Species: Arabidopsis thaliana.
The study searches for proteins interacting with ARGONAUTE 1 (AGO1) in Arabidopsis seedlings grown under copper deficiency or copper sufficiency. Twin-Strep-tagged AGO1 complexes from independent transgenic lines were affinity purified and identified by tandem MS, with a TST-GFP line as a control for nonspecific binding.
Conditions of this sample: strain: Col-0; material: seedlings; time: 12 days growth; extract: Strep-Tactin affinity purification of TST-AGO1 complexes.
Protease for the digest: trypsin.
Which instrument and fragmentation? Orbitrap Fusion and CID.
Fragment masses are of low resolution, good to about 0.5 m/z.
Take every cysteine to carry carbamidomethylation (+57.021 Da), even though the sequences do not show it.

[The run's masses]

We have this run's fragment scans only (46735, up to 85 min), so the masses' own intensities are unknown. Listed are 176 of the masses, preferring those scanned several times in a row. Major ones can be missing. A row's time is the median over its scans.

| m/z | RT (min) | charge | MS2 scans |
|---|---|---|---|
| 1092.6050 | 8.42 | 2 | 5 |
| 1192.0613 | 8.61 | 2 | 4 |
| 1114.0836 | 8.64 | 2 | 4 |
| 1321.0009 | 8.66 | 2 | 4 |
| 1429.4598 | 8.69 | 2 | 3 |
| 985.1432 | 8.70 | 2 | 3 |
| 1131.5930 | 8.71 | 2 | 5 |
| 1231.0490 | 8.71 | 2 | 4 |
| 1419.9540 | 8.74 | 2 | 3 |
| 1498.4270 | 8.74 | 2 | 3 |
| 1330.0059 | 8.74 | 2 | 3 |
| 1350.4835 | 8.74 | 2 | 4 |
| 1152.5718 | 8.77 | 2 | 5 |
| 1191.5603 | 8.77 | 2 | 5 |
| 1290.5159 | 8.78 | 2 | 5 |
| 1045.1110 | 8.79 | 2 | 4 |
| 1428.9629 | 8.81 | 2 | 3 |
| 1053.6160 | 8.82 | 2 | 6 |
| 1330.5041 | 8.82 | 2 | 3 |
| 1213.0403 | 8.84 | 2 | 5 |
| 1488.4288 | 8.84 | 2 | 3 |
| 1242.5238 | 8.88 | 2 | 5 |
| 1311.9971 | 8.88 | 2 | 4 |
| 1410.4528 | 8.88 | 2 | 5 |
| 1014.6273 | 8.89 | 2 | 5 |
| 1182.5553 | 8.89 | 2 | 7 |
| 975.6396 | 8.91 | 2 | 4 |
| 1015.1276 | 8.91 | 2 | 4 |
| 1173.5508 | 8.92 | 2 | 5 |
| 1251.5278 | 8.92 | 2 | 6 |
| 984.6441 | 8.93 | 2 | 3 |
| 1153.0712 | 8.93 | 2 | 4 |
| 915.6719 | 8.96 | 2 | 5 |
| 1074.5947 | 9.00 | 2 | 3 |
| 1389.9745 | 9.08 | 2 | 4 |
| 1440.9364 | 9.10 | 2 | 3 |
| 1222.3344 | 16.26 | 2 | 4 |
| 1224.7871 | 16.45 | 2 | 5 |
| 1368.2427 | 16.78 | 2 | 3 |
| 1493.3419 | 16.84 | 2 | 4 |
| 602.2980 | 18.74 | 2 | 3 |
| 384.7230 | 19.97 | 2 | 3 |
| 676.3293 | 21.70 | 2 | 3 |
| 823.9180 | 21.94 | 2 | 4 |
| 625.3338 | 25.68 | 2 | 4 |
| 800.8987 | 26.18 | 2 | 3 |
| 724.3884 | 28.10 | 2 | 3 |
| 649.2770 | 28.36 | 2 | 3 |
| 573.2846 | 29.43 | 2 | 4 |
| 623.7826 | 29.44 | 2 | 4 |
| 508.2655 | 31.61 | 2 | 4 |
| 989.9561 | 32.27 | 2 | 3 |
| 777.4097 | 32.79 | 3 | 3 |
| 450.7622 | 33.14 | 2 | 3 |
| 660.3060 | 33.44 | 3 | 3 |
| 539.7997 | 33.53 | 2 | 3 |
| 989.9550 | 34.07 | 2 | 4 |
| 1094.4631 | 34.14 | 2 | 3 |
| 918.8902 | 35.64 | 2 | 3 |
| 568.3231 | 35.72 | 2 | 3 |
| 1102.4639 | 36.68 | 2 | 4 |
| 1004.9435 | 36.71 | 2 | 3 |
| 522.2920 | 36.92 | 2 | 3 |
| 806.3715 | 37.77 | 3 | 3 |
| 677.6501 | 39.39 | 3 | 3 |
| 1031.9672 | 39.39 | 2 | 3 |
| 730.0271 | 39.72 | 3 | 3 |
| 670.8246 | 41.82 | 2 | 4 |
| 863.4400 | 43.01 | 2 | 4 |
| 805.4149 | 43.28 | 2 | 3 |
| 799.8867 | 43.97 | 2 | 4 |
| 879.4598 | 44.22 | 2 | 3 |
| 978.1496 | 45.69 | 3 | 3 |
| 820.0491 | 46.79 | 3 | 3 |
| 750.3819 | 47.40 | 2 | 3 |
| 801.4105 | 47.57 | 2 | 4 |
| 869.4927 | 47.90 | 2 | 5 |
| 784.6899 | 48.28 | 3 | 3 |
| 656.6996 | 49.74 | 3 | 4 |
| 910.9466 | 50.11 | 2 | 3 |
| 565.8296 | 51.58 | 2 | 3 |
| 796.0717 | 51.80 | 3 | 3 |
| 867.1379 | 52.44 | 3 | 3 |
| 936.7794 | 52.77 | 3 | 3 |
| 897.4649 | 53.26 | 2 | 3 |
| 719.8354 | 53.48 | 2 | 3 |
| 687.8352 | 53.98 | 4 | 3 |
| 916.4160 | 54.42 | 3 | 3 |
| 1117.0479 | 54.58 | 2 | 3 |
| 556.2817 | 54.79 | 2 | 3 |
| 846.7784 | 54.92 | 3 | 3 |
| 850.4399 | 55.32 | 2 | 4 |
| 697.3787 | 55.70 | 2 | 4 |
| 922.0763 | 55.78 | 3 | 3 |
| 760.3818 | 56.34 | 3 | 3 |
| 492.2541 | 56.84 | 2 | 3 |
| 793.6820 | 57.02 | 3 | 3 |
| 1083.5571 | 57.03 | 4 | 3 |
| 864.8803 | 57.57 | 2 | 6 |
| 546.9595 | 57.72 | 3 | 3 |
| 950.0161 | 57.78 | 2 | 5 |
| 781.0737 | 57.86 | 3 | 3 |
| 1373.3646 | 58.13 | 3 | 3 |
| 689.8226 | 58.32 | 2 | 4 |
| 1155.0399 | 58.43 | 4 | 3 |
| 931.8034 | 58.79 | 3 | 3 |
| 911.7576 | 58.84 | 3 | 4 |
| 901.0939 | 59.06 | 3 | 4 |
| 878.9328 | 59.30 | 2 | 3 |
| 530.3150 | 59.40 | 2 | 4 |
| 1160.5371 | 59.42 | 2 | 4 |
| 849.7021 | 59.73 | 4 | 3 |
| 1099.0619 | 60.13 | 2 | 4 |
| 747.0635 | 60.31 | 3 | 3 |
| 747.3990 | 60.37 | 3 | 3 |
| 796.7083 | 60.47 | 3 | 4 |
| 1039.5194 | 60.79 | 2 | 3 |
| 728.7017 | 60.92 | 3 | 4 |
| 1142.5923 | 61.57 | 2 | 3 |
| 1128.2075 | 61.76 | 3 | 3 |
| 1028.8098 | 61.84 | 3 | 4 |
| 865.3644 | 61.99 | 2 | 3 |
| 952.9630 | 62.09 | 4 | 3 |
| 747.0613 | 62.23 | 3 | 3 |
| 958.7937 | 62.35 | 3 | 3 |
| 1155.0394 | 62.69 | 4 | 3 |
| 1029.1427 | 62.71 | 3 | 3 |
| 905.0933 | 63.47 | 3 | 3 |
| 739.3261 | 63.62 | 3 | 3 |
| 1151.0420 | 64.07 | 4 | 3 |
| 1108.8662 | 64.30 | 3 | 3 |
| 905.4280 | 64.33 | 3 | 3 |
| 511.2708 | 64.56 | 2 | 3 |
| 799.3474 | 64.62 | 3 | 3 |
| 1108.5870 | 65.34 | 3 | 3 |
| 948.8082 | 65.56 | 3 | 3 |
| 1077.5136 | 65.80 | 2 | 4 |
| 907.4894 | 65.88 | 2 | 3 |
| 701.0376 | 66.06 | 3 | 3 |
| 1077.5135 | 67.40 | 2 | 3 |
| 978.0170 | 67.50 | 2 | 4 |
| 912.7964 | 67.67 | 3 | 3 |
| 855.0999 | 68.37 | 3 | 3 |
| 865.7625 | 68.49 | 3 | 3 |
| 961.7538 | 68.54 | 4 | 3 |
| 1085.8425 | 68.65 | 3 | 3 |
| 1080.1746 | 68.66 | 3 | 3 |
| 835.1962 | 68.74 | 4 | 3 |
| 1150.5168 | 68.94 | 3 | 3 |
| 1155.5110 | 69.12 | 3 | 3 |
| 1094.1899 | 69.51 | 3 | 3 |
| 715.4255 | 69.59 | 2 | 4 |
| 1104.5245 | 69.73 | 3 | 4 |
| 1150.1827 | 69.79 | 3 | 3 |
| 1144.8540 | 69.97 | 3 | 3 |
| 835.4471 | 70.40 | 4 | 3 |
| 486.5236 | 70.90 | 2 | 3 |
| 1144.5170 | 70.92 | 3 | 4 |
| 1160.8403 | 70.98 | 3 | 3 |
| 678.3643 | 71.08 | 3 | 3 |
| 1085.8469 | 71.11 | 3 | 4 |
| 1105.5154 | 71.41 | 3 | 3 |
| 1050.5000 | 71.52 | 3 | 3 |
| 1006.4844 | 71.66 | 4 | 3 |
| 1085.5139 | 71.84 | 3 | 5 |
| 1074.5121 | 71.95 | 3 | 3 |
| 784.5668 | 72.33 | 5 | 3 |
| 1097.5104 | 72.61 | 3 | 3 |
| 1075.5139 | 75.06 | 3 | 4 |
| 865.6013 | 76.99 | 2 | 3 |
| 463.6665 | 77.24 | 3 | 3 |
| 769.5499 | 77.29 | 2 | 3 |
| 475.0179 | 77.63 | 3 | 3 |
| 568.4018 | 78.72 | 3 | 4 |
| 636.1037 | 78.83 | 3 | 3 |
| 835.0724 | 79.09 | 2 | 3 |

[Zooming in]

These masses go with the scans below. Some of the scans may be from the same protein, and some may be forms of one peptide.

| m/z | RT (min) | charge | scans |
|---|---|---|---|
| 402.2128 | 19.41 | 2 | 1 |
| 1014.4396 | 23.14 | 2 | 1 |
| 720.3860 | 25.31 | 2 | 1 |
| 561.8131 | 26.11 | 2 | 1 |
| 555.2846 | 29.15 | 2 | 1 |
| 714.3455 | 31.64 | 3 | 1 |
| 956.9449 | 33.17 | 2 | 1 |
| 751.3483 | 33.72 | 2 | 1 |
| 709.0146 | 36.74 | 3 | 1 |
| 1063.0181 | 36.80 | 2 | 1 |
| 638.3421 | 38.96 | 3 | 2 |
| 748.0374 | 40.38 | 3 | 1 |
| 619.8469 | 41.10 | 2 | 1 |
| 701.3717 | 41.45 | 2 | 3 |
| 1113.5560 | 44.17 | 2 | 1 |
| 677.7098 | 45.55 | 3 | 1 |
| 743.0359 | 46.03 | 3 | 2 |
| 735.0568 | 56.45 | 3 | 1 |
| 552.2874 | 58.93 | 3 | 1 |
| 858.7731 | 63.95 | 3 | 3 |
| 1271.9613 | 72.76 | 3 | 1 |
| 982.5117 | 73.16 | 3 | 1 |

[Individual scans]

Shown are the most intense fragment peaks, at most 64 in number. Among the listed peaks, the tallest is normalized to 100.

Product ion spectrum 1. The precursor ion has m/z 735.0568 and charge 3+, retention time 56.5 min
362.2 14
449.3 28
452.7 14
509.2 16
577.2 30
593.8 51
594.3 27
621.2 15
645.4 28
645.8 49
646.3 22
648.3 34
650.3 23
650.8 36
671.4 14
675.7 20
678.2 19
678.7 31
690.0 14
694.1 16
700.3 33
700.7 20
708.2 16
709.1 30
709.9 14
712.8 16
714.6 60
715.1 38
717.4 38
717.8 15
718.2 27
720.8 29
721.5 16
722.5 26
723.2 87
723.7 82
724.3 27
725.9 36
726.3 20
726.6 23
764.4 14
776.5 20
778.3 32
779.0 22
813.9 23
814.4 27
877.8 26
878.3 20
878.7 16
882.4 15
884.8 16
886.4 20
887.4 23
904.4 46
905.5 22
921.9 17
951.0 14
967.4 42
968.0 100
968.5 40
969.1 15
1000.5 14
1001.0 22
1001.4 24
Fragment ions: 362.2 -> y4, 449.3 -> y5 +S, 577.2 -> y6 +Q, 648.3 -> y7 +A, 776.5 -> y8 +Q, 904.4 -> y9 +Q, 509.2 -> y10²⁺ +I, 968.0 -> y18²⁺, 593.8 -> b11²⁺, 650.8 -> b12²⁺ +I, 714.6 -> b13²⁺ +Q, 778.3 -> b14²⁺ +Q, 813.9 -> b15²⁺ +A, 877.8 -> b16²⁺ +Q, 886.4 -> y9-H2O, 887.4 -> y9-NH3, 1000.5 -> b19²⁺ or y10-NH3, 905.5 -> y9+i
Proposed sequence: GIVPFCKGLDVIQQAQSGTGK (probable)
Protein: Eukaryotic initiation factor 4A-1 (EIF4A1, P41376) (or a close relative)

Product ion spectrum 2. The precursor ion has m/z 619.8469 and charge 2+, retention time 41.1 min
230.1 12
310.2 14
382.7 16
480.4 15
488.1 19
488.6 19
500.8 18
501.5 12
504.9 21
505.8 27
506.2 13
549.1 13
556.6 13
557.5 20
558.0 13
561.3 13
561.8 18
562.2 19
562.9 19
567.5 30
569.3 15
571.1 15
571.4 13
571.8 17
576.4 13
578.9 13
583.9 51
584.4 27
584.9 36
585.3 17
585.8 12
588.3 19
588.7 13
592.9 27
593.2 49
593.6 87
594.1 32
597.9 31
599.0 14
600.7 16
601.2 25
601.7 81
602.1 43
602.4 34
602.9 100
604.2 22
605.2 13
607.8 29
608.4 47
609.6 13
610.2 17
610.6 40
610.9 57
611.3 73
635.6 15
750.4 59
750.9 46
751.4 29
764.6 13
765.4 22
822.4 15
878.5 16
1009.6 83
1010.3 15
Fragment ions: 310.2 -> y2 +YK, 635.6 -> y5 +IVL, 750.4 -> y6 +D, 878.5 -> y7 +Q, 1009.6 -> y8 +M, 230.1 -> b2 +TK, 604.2 -> b5 +MQD, 611.3 -> parent-H2O²⁺
Proposed sequence: TKMQDIVLYK (secure)
Protein: Calcium-binding EF hand family protein (ATEH1, Q9LM78)

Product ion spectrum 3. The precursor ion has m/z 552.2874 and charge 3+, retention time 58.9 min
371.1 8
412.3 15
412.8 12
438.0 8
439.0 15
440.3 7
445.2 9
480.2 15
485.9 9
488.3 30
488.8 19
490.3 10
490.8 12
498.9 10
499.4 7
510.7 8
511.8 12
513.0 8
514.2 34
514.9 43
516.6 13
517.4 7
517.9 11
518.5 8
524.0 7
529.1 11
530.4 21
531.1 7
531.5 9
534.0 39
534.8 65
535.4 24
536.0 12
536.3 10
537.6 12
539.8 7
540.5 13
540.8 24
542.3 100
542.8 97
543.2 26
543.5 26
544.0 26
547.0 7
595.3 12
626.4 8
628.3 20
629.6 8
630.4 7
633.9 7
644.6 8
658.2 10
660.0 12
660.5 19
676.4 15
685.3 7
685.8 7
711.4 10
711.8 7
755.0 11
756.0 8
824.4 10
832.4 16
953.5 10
Fragment ions: 676.4 -> y7, 412.3 -> y8²⁺ +F, 485.9 -> y9²⁺ +F, 514.2 -> y10²⁺ +G, 628.3 -> b7, 685.3 -> b8 +G, 832.4 -> b9 +F, 490.3 -> b10²⁺ +F, 626.4 -> b13²⁺ +QGS, 711.4 -> b15²⁺ +GL, 755.0 -> b16²⁺ +S, 440.3 -> b5-H2O
Proposed sequence: ISGAEAVGFFQGSGLSK (probable)
Protein: Calcium-binding EF hand family protein (ATEH1, Q9LM78)

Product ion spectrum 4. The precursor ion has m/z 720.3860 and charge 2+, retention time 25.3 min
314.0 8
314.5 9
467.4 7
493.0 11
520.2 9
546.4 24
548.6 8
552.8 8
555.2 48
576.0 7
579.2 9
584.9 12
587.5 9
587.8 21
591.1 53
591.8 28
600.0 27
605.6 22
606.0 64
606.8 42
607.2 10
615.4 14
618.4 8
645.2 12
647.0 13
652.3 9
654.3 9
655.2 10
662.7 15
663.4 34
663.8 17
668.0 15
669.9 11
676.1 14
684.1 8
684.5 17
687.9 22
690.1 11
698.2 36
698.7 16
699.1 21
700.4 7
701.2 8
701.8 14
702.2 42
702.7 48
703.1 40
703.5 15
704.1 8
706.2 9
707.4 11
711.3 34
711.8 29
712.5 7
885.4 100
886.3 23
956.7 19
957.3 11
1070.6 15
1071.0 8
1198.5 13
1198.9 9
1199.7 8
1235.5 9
Fragment ions: 546.4 -> y4, 885.4 -> y7 +PLE, 956.7 -> y8 +A, 1070.6 -> y9 +N, 1198.5 -> y10 +Q, 600.0 -> y10²⁺, 555.2 -> b5, 652.3 -> b6 +P, 467.4 -> b4-NH3, 711.3 -> parent-H2O²⁺, 886.3 -> y7+i
Proposed sequence: LQQNAPLEENKR (secure)
Protein: hypothetical protein (At5g12120, A0A178U7T2)

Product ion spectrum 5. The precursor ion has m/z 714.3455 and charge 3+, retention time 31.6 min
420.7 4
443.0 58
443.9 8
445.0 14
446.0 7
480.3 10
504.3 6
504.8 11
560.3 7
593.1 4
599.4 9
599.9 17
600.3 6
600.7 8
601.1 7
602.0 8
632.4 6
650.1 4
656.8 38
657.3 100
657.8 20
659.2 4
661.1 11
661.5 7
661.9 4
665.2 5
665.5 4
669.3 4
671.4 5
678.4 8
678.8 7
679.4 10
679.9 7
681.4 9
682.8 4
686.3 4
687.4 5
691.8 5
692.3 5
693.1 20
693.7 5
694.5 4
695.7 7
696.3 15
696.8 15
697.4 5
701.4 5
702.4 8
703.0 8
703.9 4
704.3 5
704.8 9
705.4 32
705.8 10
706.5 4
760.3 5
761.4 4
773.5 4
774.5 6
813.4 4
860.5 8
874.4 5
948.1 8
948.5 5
Fragment ions: 560.3 -> y5, 661.1 -> y6 +T, 774.5 -> y7 +I, 480.3 -> y9²⁺ +GK, 703.0 -> y13²⁺, 681.4 -> y18³⁺, 656.8 -> b18³⁺
Proposed sequence: VFM[Oxidation]EVDSDKDGKITGEQAR (secure)
Protein: Calcium-binding EF hand family protein (ATEH1, Q9LM78)

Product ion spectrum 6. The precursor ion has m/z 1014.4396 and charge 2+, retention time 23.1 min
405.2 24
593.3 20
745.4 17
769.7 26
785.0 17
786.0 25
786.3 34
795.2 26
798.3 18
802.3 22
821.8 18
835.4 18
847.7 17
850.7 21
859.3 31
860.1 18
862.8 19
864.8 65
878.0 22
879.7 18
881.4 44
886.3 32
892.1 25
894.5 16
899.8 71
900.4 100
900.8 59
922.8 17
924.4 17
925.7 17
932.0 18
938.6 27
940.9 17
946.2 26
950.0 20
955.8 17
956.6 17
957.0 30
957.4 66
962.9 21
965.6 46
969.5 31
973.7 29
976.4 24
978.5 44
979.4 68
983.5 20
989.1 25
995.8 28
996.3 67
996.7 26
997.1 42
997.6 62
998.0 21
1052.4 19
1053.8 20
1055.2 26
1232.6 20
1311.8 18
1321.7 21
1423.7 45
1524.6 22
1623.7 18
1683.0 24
Fragment ions: 405.2 -> y3 +EQE, 976.4 -> y9, 1052.4 -> b11, 1423.7 -> b15, 1524.6 -> b16 +T, 1623.7 -> b17 +V
Proposed sequence: VHGNNGSGNNTGQGETVEQE (probable)
Protein: Probable E3 ubiquitin-protein ligase LOG2 (LOG2, Q9S752)

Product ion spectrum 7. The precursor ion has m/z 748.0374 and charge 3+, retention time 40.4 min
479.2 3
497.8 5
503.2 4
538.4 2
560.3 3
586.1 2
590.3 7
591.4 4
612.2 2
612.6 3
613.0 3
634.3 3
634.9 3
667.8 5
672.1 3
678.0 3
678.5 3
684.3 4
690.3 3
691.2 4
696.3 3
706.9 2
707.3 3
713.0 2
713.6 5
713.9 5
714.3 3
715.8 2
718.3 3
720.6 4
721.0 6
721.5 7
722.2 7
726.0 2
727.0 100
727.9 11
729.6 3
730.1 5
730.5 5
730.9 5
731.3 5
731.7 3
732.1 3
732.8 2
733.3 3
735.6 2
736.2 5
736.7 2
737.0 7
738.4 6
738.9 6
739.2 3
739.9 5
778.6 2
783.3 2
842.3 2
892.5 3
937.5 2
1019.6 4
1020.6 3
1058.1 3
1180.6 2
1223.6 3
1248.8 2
Fragment ions: 590.3 -> y7, 718.3 -> y8 +K, 1223.6 -> y13, 1019.6 -> b8, 1020.6 -> b8+i
Proposed sequence: VIRDFM[Oxidation]IQGGDFEKGNGTGGK (probable)
Protein: Photosynthetic NDH subunit of lumenal location 5, chloroplastic (PNSL5, Q9ASS6)

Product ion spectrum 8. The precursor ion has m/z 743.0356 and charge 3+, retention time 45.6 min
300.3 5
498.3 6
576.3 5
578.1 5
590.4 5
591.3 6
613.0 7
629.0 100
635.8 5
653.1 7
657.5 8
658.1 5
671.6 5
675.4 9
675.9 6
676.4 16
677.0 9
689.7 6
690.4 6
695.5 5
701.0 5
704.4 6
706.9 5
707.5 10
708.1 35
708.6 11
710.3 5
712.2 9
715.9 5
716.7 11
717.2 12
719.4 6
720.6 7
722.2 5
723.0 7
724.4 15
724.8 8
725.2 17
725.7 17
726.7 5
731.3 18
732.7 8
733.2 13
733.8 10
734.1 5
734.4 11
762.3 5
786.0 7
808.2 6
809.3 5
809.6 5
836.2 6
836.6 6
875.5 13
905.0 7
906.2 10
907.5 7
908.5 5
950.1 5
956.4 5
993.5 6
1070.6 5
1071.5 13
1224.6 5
Fragment ions: 591.3 -> y7, 719.4 -> y8 +K, 498.3 -> y10²⁺ +FE, 1224.6 -> y13 +GGD, 613.0 -> y13²⁺, 677.0 -> y14²⁺ +Q, 733.2 -> y15²⁺ +I, 762.3 -> b6, 875.5 -> b7 +I, 690.4 -> b12²⁺, 905.0 -> b16²⁺, 675.4 -> b19³⁺ +GTG, 724.4 -> y15-H2O²⁺
Proposed sequence: VIRDFMIQGGDFEKGN[Deamidated]GTGGK (favoured)
Protein: Photosynthetic NDH subunit of lumenal location 5, chloroplastic (PNSL5, Q9ASS6), if the peptide is right

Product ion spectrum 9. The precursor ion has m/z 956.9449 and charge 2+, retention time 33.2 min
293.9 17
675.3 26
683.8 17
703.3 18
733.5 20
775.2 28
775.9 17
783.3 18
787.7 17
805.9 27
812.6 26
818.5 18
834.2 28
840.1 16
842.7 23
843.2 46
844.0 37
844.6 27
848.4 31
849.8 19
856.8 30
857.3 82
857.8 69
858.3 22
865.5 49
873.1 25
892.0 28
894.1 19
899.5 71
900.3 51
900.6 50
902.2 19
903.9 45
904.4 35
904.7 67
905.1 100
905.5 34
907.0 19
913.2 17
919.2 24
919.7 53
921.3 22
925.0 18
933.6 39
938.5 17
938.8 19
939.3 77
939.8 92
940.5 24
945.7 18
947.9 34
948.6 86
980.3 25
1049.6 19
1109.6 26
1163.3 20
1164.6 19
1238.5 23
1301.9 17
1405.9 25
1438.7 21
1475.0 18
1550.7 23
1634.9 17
Fragment ions: 675.3 -> y6, 933.6 -> y8 +EE, 1163.3 -> y10 +DD, 1405.9 -> y12 +NK, 703.3 -> y12²⁺, 857.3 -> y15²⁺ +YGS, 865.5 -> b8, 980.3 -> b9 +D, 1109.6 -> b10 +E, 1238.5 -> b11 +E, 1438.7 -> b13 +AE, 733.5 -> b7-NH3, 947.9 -> parent-H2O²⁺
Proposed sequence: ISYGSNKDDEEAEQLSK (secure)
Protein: NADH dehydrogenase [ubiquinone] iron-sulfur protein 8-A, mitochondrial (At1g79010, Q42599)

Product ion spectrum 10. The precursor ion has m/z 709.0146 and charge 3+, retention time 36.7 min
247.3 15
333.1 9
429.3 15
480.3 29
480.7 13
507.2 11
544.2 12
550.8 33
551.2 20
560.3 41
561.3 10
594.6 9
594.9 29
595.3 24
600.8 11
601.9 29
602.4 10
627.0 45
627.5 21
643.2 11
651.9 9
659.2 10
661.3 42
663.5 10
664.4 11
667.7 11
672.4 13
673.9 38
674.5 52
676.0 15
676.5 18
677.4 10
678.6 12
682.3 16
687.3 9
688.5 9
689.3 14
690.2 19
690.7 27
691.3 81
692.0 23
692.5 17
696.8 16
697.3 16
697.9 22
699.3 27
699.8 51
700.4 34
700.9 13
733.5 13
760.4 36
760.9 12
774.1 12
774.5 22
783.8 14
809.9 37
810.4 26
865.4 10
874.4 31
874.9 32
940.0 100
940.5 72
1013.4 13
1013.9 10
Relative to scan 5, the neutral mass is about 15.99 Da lighter. Shared peaks include that scan's y5, y6, y7 and y9²⁺.
Fragment ions: 560.3 -> y5, 661.3 -> y6 +T, 774.5 -> y7 +I, 480.3 -> y9²⁺ +GK, 601.9 -> y11²⁺ +KD, 760.4 -> y14²⁺ +DSD, 809.9 -> y15²⁺ +V, 874.4 -> y16²⁺ +E, 940.0 -> y17²⁺ +M, 627.0 -> y17³⁺, 1013.4 -> y18²⁺ +F, 247.3 -> b2 +VF, 507.2 -> b4 +ME, 676.5 -> b12²⁺, 561.3 -> y5+i
Proposed sequence: VFMEVDSDKDGKITGEQAR (secure)
Protein: Calcium-binding EF hand family protein (ATEH1, Q9LM78)

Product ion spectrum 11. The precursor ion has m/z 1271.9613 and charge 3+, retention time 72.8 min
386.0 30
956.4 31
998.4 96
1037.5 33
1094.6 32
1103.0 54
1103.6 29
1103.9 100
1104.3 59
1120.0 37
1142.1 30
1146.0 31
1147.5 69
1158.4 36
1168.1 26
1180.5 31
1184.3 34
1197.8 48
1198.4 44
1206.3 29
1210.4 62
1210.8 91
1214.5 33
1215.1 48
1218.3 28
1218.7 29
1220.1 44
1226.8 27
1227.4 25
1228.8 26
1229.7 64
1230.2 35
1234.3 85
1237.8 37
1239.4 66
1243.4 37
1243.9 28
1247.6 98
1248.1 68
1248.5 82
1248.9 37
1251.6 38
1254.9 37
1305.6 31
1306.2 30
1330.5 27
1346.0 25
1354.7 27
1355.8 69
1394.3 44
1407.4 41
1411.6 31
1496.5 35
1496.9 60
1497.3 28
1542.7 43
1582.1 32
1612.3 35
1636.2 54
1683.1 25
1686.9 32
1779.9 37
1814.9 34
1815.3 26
Fragment ions: 1103.9 -> y19²⁺, 1248.1 -> y22²⁺ +SSD, 1305.6 -> y23²⁺ +D, 1411.6 -> y25²⁺ +IV, 1496.9 -> y27²⁺ +AV, 1636.2 -> y29²⁺ +YD, 1814.9 -> y33²⁺, 1210.4 -> y33³⁺, 1234.3 -> y34³⁺ +A, 386.0 -> b4, 1346.0 -> b26²⁺, 998.4 -> y17²⁺ or y27³⁺
Proposed sequence: NAAEGTYDAVIVDSSDPIGPAKELFEKPFFESVN[Deamidated]R (uncertain); alternatively NAAEGTYDAVIVDSSDPIGPAKELFEKPFFESVNR as its M+1 isotope (outside chance)
The 1 Da shift has two readings: isotope or deamidation.
Protein: Spermidine synthase 2 (SPDSYN2, O48661), if the peptide is right

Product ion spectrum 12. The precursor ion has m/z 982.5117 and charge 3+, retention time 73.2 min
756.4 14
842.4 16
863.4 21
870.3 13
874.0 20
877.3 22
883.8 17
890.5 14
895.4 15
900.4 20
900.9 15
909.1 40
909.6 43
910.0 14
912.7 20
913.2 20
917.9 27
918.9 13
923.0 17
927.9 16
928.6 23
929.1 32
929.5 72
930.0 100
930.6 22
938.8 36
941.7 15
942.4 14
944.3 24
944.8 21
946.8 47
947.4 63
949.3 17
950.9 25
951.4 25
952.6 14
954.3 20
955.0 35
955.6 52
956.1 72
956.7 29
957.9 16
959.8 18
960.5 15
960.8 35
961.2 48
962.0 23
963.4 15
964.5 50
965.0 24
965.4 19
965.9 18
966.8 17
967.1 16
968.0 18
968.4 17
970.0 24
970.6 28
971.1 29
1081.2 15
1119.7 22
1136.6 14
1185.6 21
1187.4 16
Fragment ions: 941.7 -> y8, 946.8 -> b17²⁺
Proposed sequence: SQLVMEANGFEPLLTNFIADPDIRVR (outside chance)
Protein: Uncharacterized protein At3g53800/F5K20_100 (At3g53800/F5K20_100, Q8GZ58), if the peptide is right

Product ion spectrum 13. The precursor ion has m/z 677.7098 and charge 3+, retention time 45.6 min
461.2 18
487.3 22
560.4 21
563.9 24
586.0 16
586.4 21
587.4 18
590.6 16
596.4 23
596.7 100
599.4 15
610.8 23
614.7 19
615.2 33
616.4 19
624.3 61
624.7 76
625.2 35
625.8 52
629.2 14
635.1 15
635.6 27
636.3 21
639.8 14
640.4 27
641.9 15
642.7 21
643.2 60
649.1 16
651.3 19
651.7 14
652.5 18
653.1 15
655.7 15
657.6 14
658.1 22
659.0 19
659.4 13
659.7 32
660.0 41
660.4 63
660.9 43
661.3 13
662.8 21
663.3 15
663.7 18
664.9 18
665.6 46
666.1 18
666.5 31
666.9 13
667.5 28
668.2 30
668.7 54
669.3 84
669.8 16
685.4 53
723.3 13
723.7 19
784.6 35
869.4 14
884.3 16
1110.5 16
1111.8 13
Fragment ions: 487.3 -> y5, 586.4 -> y6 +V, 685.4 -> y7 +V, 784.6 -> y8 +V, 461.2 -> y9²⁺ +H, 596.7 -> y17³⁺, 1110.5 -> b10, 624.7 -> b11²⁺ +H, 723.7 -> b13²⁺ +VV
Proposed sequence: EDQRILQAGVHVVVGTPGR (probable)
Protein: Eukaryotic initiation factor 4A-1 (EIF4A1, P41376) (or a close relative)

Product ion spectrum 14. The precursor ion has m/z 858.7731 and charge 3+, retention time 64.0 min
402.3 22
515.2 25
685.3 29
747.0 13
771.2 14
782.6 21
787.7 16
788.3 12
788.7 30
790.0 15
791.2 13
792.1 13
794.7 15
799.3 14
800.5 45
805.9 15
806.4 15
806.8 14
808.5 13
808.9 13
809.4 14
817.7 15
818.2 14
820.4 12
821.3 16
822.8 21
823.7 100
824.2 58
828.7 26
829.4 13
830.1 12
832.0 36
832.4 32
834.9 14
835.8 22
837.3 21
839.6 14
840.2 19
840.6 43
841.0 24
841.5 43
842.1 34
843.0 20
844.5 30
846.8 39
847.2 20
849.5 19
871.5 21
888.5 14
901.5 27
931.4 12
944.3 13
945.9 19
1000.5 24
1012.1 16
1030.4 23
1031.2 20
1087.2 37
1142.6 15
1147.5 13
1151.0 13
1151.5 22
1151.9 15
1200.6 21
Fragment ions: 402.3 -> y3 +QVR, 515.2 -> y4 +L, 685.3 -> y6 +GL, 800.5 -> y7 +D, 871.5 -> y8 +A, 901.5 -> b8, 1000.5 -> b9 +V, 809.4 -> b15²⁺, 945.9 -> b18²⁺ +SAD, 1087.2 -> b21²⁺ +GLL, 1151.0 -> b22²⁺ +Q, 788.3 -> b7 or y15²⁺, 1200.6 -> y12 or b23²⁺
Proposed sequence: KMELSQAIVNMEQGGSADGLLQVR (probable)
Protein: Calcium-binding EF hand family protein (ATEH1, Q9LM78)

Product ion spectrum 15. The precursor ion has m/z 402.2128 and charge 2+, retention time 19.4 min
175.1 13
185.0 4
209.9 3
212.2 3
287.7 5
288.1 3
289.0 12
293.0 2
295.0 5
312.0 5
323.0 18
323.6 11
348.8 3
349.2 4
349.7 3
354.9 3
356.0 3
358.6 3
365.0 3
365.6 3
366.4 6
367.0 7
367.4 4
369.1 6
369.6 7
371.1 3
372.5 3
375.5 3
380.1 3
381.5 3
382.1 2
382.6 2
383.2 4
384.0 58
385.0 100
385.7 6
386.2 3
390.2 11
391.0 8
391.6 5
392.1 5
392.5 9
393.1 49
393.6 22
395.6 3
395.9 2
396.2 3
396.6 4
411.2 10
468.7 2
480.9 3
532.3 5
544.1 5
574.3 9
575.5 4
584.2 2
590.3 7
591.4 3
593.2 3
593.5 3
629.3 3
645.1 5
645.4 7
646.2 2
Fragment ions: none made
Proposed sequence: no confident match

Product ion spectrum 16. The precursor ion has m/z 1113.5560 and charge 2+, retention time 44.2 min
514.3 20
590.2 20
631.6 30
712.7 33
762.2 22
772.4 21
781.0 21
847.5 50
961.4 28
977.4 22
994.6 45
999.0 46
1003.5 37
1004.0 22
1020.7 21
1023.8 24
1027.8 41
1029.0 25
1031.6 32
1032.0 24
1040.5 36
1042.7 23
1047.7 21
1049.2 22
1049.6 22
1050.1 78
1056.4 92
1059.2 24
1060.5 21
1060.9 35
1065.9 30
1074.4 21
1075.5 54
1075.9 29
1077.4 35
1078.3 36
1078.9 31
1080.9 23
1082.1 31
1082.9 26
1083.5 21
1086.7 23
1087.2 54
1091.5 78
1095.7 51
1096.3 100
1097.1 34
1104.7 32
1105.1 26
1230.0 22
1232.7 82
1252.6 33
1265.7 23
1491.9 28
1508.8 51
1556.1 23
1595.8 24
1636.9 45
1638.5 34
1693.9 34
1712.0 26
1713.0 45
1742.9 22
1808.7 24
Fragment ions: 847.5 -> y9, 994.6 -> y10 +F, 1595.8 -> y16, 1742.9 -> y17 +F, 631.6 -> b5, 1003.5 -> b8 +MIQ, 1060.5 -> b9 +G, 1232.7 -> b11 +GD, 1508.8 -> b13 +FE, 1636.9 -> b14 +K, 1693.9 -> b15 +G, 1042.7 -> b9-H2O, 1104.7 -> parent-H2O²⁺
Proposed sequence: VIRDFMIQGGDFEKGNGTGGK (secure)
Protein: Photosynthetic NDH subunit of lumenal location 5, chloroplastic (PNSL5, Q9ASS6)

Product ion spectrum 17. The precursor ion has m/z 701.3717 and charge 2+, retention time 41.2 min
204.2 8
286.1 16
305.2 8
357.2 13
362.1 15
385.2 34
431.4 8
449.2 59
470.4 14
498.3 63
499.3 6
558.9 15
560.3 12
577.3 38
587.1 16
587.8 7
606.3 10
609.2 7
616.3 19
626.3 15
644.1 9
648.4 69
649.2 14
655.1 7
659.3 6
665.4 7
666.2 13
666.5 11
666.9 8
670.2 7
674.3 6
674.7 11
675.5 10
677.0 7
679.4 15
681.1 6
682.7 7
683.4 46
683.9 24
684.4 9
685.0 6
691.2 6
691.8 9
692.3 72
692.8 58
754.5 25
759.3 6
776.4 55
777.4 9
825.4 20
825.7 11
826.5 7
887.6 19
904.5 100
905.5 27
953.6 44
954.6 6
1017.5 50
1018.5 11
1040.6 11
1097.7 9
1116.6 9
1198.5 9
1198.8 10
Relative to scan 1, the neutral mass is about 801.42 Da lighter. Recurring here: that scan's y4, y5, y6, y7, y8 and y9.
Fragment ions: 204.2 -> y2 +GK, 305.2 -> y3 +T, 362.1 -> y4 +G, 449.2 -> y5 +S, 577.3 -> y6 +Q, 648.4 -> y7 +A, 776.4 -> y8 +Q, 904.5 -> y9 +Q, 1017.5 -> y10 +I, 1116.6 -> y11 +V, 558.9 -> y11²⁺, 616.3 -> y12²⁺ +D, 286.1 -> b3 +GLD, 385.2 -> b4 +V, 498.3 -> b5 +I, 626.3 -> b6 +Q, 754.5 -> b7 +Q, 825.4 -> b8 +A, 953.6 -> b9 +Q, 1040.6 -> b10 +S, 1198.5 -> b12 +GT, 560.3 -> y6-NH3, 759.3 -> y8-NH3, 609.2 -> b6-NH3, 357.2 -> a4, 470.4 -> a5, 692.3 -> parent-H2O²⁺, 499.3 -> b5+i, 649.2 -> y7+i, 777.4 -> y8+i, 905.5 -> y9+i, 954.6 -> b9+i, 1018.5 -> y10+i
Proposed sequence: GLDVIQQAQSGTGK (secure)
Protein: Eukaryotic initiation factor 4A-1 (EIF4A1, P41376) (or a close relative)

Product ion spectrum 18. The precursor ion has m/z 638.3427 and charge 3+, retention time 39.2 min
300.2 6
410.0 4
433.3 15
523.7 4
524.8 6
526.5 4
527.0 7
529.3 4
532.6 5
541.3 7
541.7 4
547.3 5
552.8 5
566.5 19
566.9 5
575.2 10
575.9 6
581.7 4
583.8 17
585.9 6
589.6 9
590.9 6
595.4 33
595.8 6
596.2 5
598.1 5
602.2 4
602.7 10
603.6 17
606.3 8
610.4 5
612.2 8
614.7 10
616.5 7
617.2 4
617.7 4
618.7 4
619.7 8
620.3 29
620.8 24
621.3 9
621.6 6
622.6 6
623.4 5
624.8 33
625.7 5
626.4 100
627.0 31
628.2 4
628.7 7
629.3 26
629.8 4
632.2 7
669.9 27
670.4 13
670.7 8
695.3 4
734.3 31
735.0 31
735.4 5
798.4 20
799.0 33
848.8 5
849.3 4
Fragment ions: 433.3 -> y7²⁺, 590.9 -> y10²⁺ +VTD, 669.9 -> y12²⁺ +AS, 734.3 -> y13²⁺ +E, 798.4 -> y14²⁺ +Q, 566.5 -> y15³⁺ +T, 595.4 -> y16³⁺ +S, 575.2 -> b5, 629.3 -> b6-NH3, 620.8 -> b12-H2O²⁺
Proposed sequence: [Acetyl]-SSTQEASVTDLPVKRPR (probable)
Protein: Spermidine synthase 2 (SPDSYN2, O48661)

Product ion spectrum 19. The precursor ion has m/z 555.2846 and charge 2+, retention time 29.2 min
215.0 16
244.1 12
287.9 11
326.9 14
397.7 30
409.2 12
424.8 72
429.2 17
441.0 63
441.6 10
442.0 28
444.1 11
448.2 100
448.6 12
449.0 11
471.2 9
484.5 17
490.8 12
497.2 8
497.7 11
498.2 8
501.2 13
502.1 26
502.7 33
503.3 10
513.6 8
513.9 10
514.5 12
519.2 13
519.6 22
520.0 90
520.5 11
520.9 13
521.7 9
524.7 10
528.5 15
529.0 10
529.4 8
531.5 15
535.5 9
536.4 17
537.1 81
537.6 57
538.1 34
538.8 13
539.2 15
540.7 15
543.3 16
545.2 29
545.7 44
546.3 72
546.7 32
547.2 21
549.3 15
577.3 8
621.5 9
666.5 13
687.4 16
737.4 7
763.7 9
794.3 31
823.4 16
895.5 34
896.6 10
Fragment ions: 409.2 -> y3 +FSR, 537.1 -> y4 +K, 666.5 -> y5 +E, 737.4 -> y6 +A, 794.3 -> y7 +G, 397.7 -> y7²⁺, 895.5 -> y8 +T, 448.2 -> y8²⁺, 498.2 -> y9²⁺ +V, 215.0 -> b2 +DV, 444.1 -> b5 +TGA, 424.8 -> b8²⁺ +EKF, 546.3 -> parent-H2O²⁺, 896.6 -> y8+i
Proposed sequence: DVTGAEKFSR (secure)
Protein: Calcium-binding EF hand family protein (ATEH1, Q9LM78)

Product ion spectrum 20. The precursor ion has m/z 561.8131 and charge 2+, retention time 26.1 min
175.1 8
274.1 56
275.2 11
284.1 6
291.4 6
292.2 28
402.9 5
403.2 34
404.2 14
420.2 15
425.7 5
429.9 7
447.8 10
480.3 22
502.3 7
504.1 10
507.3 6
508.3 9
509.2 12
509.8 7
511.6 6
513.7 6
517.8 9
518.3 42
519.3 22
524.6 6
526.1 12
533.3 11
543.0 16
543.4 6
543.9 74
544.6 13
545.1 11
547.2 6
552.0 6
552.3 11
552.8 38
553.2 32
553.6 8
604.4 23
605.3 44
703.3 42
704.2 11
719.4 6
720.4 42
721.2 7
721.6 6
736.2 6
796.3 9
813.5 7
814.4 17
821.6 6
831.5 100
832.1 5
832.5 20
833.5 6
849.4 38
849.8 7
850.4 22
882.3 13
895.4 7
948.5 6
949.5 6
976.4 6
Fragment ions: 404.2 -> y4, 533.3 -> y5 +E, 604.4 -> y6 +A, 703.3 -> y7 +V, 831.5 -> y8 +Q, 480.3 -> y9²⁺ +K, 292.2 -> b2 +YK, 420.2 -> b3 +Q, 519.3 -> b4 +V, 719.4 -> b6 +AE, 832.5 -> b7 +I, 976.4 -> b9 +GS, 813.5 -> y8-H2O, 274.1 -> b2-H2O, 403.2 -> b3-NH3, 502.3 -> b4-NH3, 948.5 -> a9, 814.4 -> b7-H2O or y8-NH3, 552.8 -> parent-H2O²⁺, 704.2 -> y7+i, 833.5 -> b7+i
Proposed sequence: YKQVAEIGSK (secure)
Protein: Calcium-binding EF hand family protein (ATEH1, Q9LM78)

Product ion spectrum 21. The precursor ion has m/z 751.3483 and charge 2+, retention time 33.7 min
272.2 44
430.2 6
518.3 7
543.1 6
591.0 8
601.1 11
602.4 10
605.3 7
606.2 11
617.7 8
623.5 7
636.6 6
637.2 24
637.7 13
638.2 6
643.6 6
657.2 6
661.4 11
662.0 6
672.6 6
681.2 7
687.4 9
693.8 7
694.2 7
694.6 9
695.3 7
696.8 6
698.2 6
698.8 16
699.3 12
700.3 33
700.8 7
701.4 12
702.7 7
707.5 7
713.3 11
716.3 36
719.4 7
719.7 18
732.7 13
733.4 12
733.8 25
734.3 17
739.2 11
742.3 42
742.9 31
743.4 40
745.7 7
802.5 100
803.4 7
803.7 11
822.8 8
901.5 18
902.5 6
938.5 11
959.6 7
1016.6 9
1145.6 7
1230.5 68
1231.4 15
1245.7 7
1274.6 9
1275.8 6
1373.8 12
Fragment ions: 272.2 -> y2 +PR, 661.4 -> y5 +CND, 959.6 -> y8 +GQL, 605.3 -> y10²⁺ +HL, 430.2 -> b3 +YEH, 543.1 -> b4 +L, 1230.5 -> b10, 742.3 -> parent-H2O²⁺, 1231.4 -> b10+i
Proposed sequence: YEHLGQLCNDPR (secure)
Protein: Long chain acyl-CoA synthetase 7, peroxisomal (LACS7, Q8LKS5)

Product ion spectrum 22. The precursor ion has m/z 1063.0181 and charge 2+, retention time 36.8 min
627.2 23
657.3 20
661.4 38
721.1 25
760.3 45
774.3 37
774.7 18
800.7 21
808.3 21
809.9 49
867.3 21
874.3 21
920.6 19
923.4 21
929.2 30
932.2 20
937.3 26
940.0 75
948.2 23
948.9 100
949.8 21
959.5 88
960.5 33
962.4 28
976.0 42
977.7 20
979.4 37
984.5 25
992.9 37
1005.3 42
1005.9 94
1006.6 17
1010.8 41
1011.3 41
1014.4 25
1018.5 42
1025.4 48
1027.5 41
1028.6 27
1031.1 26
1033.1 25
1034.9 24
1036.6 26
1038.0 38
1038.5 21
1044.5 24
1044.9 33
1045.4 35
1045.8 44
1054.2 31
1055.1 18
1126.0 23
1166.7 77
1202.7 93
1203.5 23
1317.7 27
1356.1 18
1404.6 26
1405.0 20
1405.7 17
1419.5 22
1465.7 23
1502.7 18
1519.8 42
The same neutral mass as scan 10, in a different charge state and at about the same time. The peaks in common include scan 10's y6, y14²⁺, y15²⁺ and y17²⁺.
Fragment ions: 661.4 -> y6, 959.5 -> y9 +GKI, 1202.7 -> y11 +KD, 1317.7 -> y12 +D, 1404.6 -> y13 +S, 1519.8 -> y14 +D, 760.3 -> y14²⁺, 809.9 -> y15²⁺ +V, 940.0 -> y17²⁺ +ME, 808.3 -> b7, 923.4 -> b8 +D, 1166.7 -> b10 +KD, 976.0 -> b18²⁺, 1054.2 -> parent-H2O²⁺, 960.5 -> y9+i, 1203.5 -> y11+i
Proposed sequence: VFMEVDSDKDGKITGEQAR (secure)
Protein: Calcium-binding EF hand family protein (ATEH1, Q9LM78)

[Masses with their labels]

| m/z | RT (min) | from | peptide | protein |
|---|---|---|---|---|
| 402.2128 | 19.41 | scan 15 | unlabelled | - |
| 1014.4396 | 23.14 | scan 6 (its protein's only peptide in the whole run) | VHGNNGSGNNTGQGETVEQE | LOG2 (rests on one peptide) |
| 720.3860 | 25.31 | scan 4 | LQQNAPLEENKR | hypothetical protein (A0A178U7T2) |
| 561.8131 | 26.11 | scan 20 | YKQVAEIGSK | ATEH1 |
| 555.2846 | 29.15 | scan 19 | DVTGAEKFSR | ATEH1 |
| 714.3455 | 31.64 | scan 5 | VFM[Oxidation]EVDSDKDGKITGEQAR | ATEH1 |
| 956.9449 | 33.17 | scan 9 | ISYGSNKDDEEAEQLSK | At1g79010 |
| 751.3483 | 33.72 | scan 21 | YEHLGQLCNDPR | LACS7 |
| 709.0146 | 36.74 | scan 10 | VFMEVDSDKDGKITGEQAR | ATEH1 |
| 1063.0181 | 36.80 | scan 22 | VFMEVDSDKDGKITGEQAR | ATEH1 |
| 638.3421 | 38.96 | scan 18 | [Acetyl]-SSTQEASVTDLPVKRPR | SPDSYN2 |
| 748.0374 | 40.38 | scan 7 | VIRDFM[Oxidation]IQGGDFEKGNGTGGK | PNSL5 |
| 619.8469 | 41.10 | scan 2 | TKMQDIVLYK | ATEH1 |
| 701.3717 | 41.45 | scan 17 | GLDVIQQAQSGTGK | EIF4A1 (or a close relative) |
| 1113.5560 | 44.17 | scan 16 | VIRDFMIQGGDFEKGNGTGGK | PNSL5 |
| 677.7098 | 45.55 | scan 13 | EDQRILQAGVHVVVGTPGR | EIF4A1 (or a close relative) |
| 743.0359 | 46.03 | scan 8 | VIRDFMIQGGDFEKGN[Deamidated]GTGGK (uncertain) | PNSL5, if the peptide is right |
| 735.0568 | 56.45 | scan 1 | GIVPFCKGLDVIQQAQSGTGK | EIF4A1 (or a close relative) |
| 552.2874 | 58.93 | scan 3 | ISGAEAVGFFQGSGLSK | ATEH1 |
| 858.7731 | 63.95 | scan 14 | KMELSQAIVNMEQGGSADGLLQVR | ATEH1 |
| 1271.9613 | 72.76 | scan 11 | NAAEGTYDAVIVDSSDPIGPAKELFEKPFFESVN[Deamidated]R (only a guess) | SPDSYN2, if the peptide is right |
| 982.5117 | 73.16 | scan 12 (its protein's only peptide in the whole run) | SQLVMEANGFEPLLTNFIADPDIRVR (only a guess) | Uncharacterized protein At3g53800/F5K20_100 (Q8GZ58), if the peptide is right (rests on one peptide) |

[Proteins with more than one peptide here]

- Scans 1, 13 and 17: 3 peptides of Eukaryotic initiation factor 4A-1 (EIF4A1, P41376). These scans cover residues 69-89 and 149-167 of its 412 residues. Each could also come from a close relative.
- Scans 2, 3, 5, 10, 14, 19, 20 and 22: 6 peptides of Calcium-binding EF hand family protein (ATEH1, Q9LM78). These scans cover residues 26-42, 366-384, 560-569, 601-610, 625-648 and 945-954 of its 1019 residues.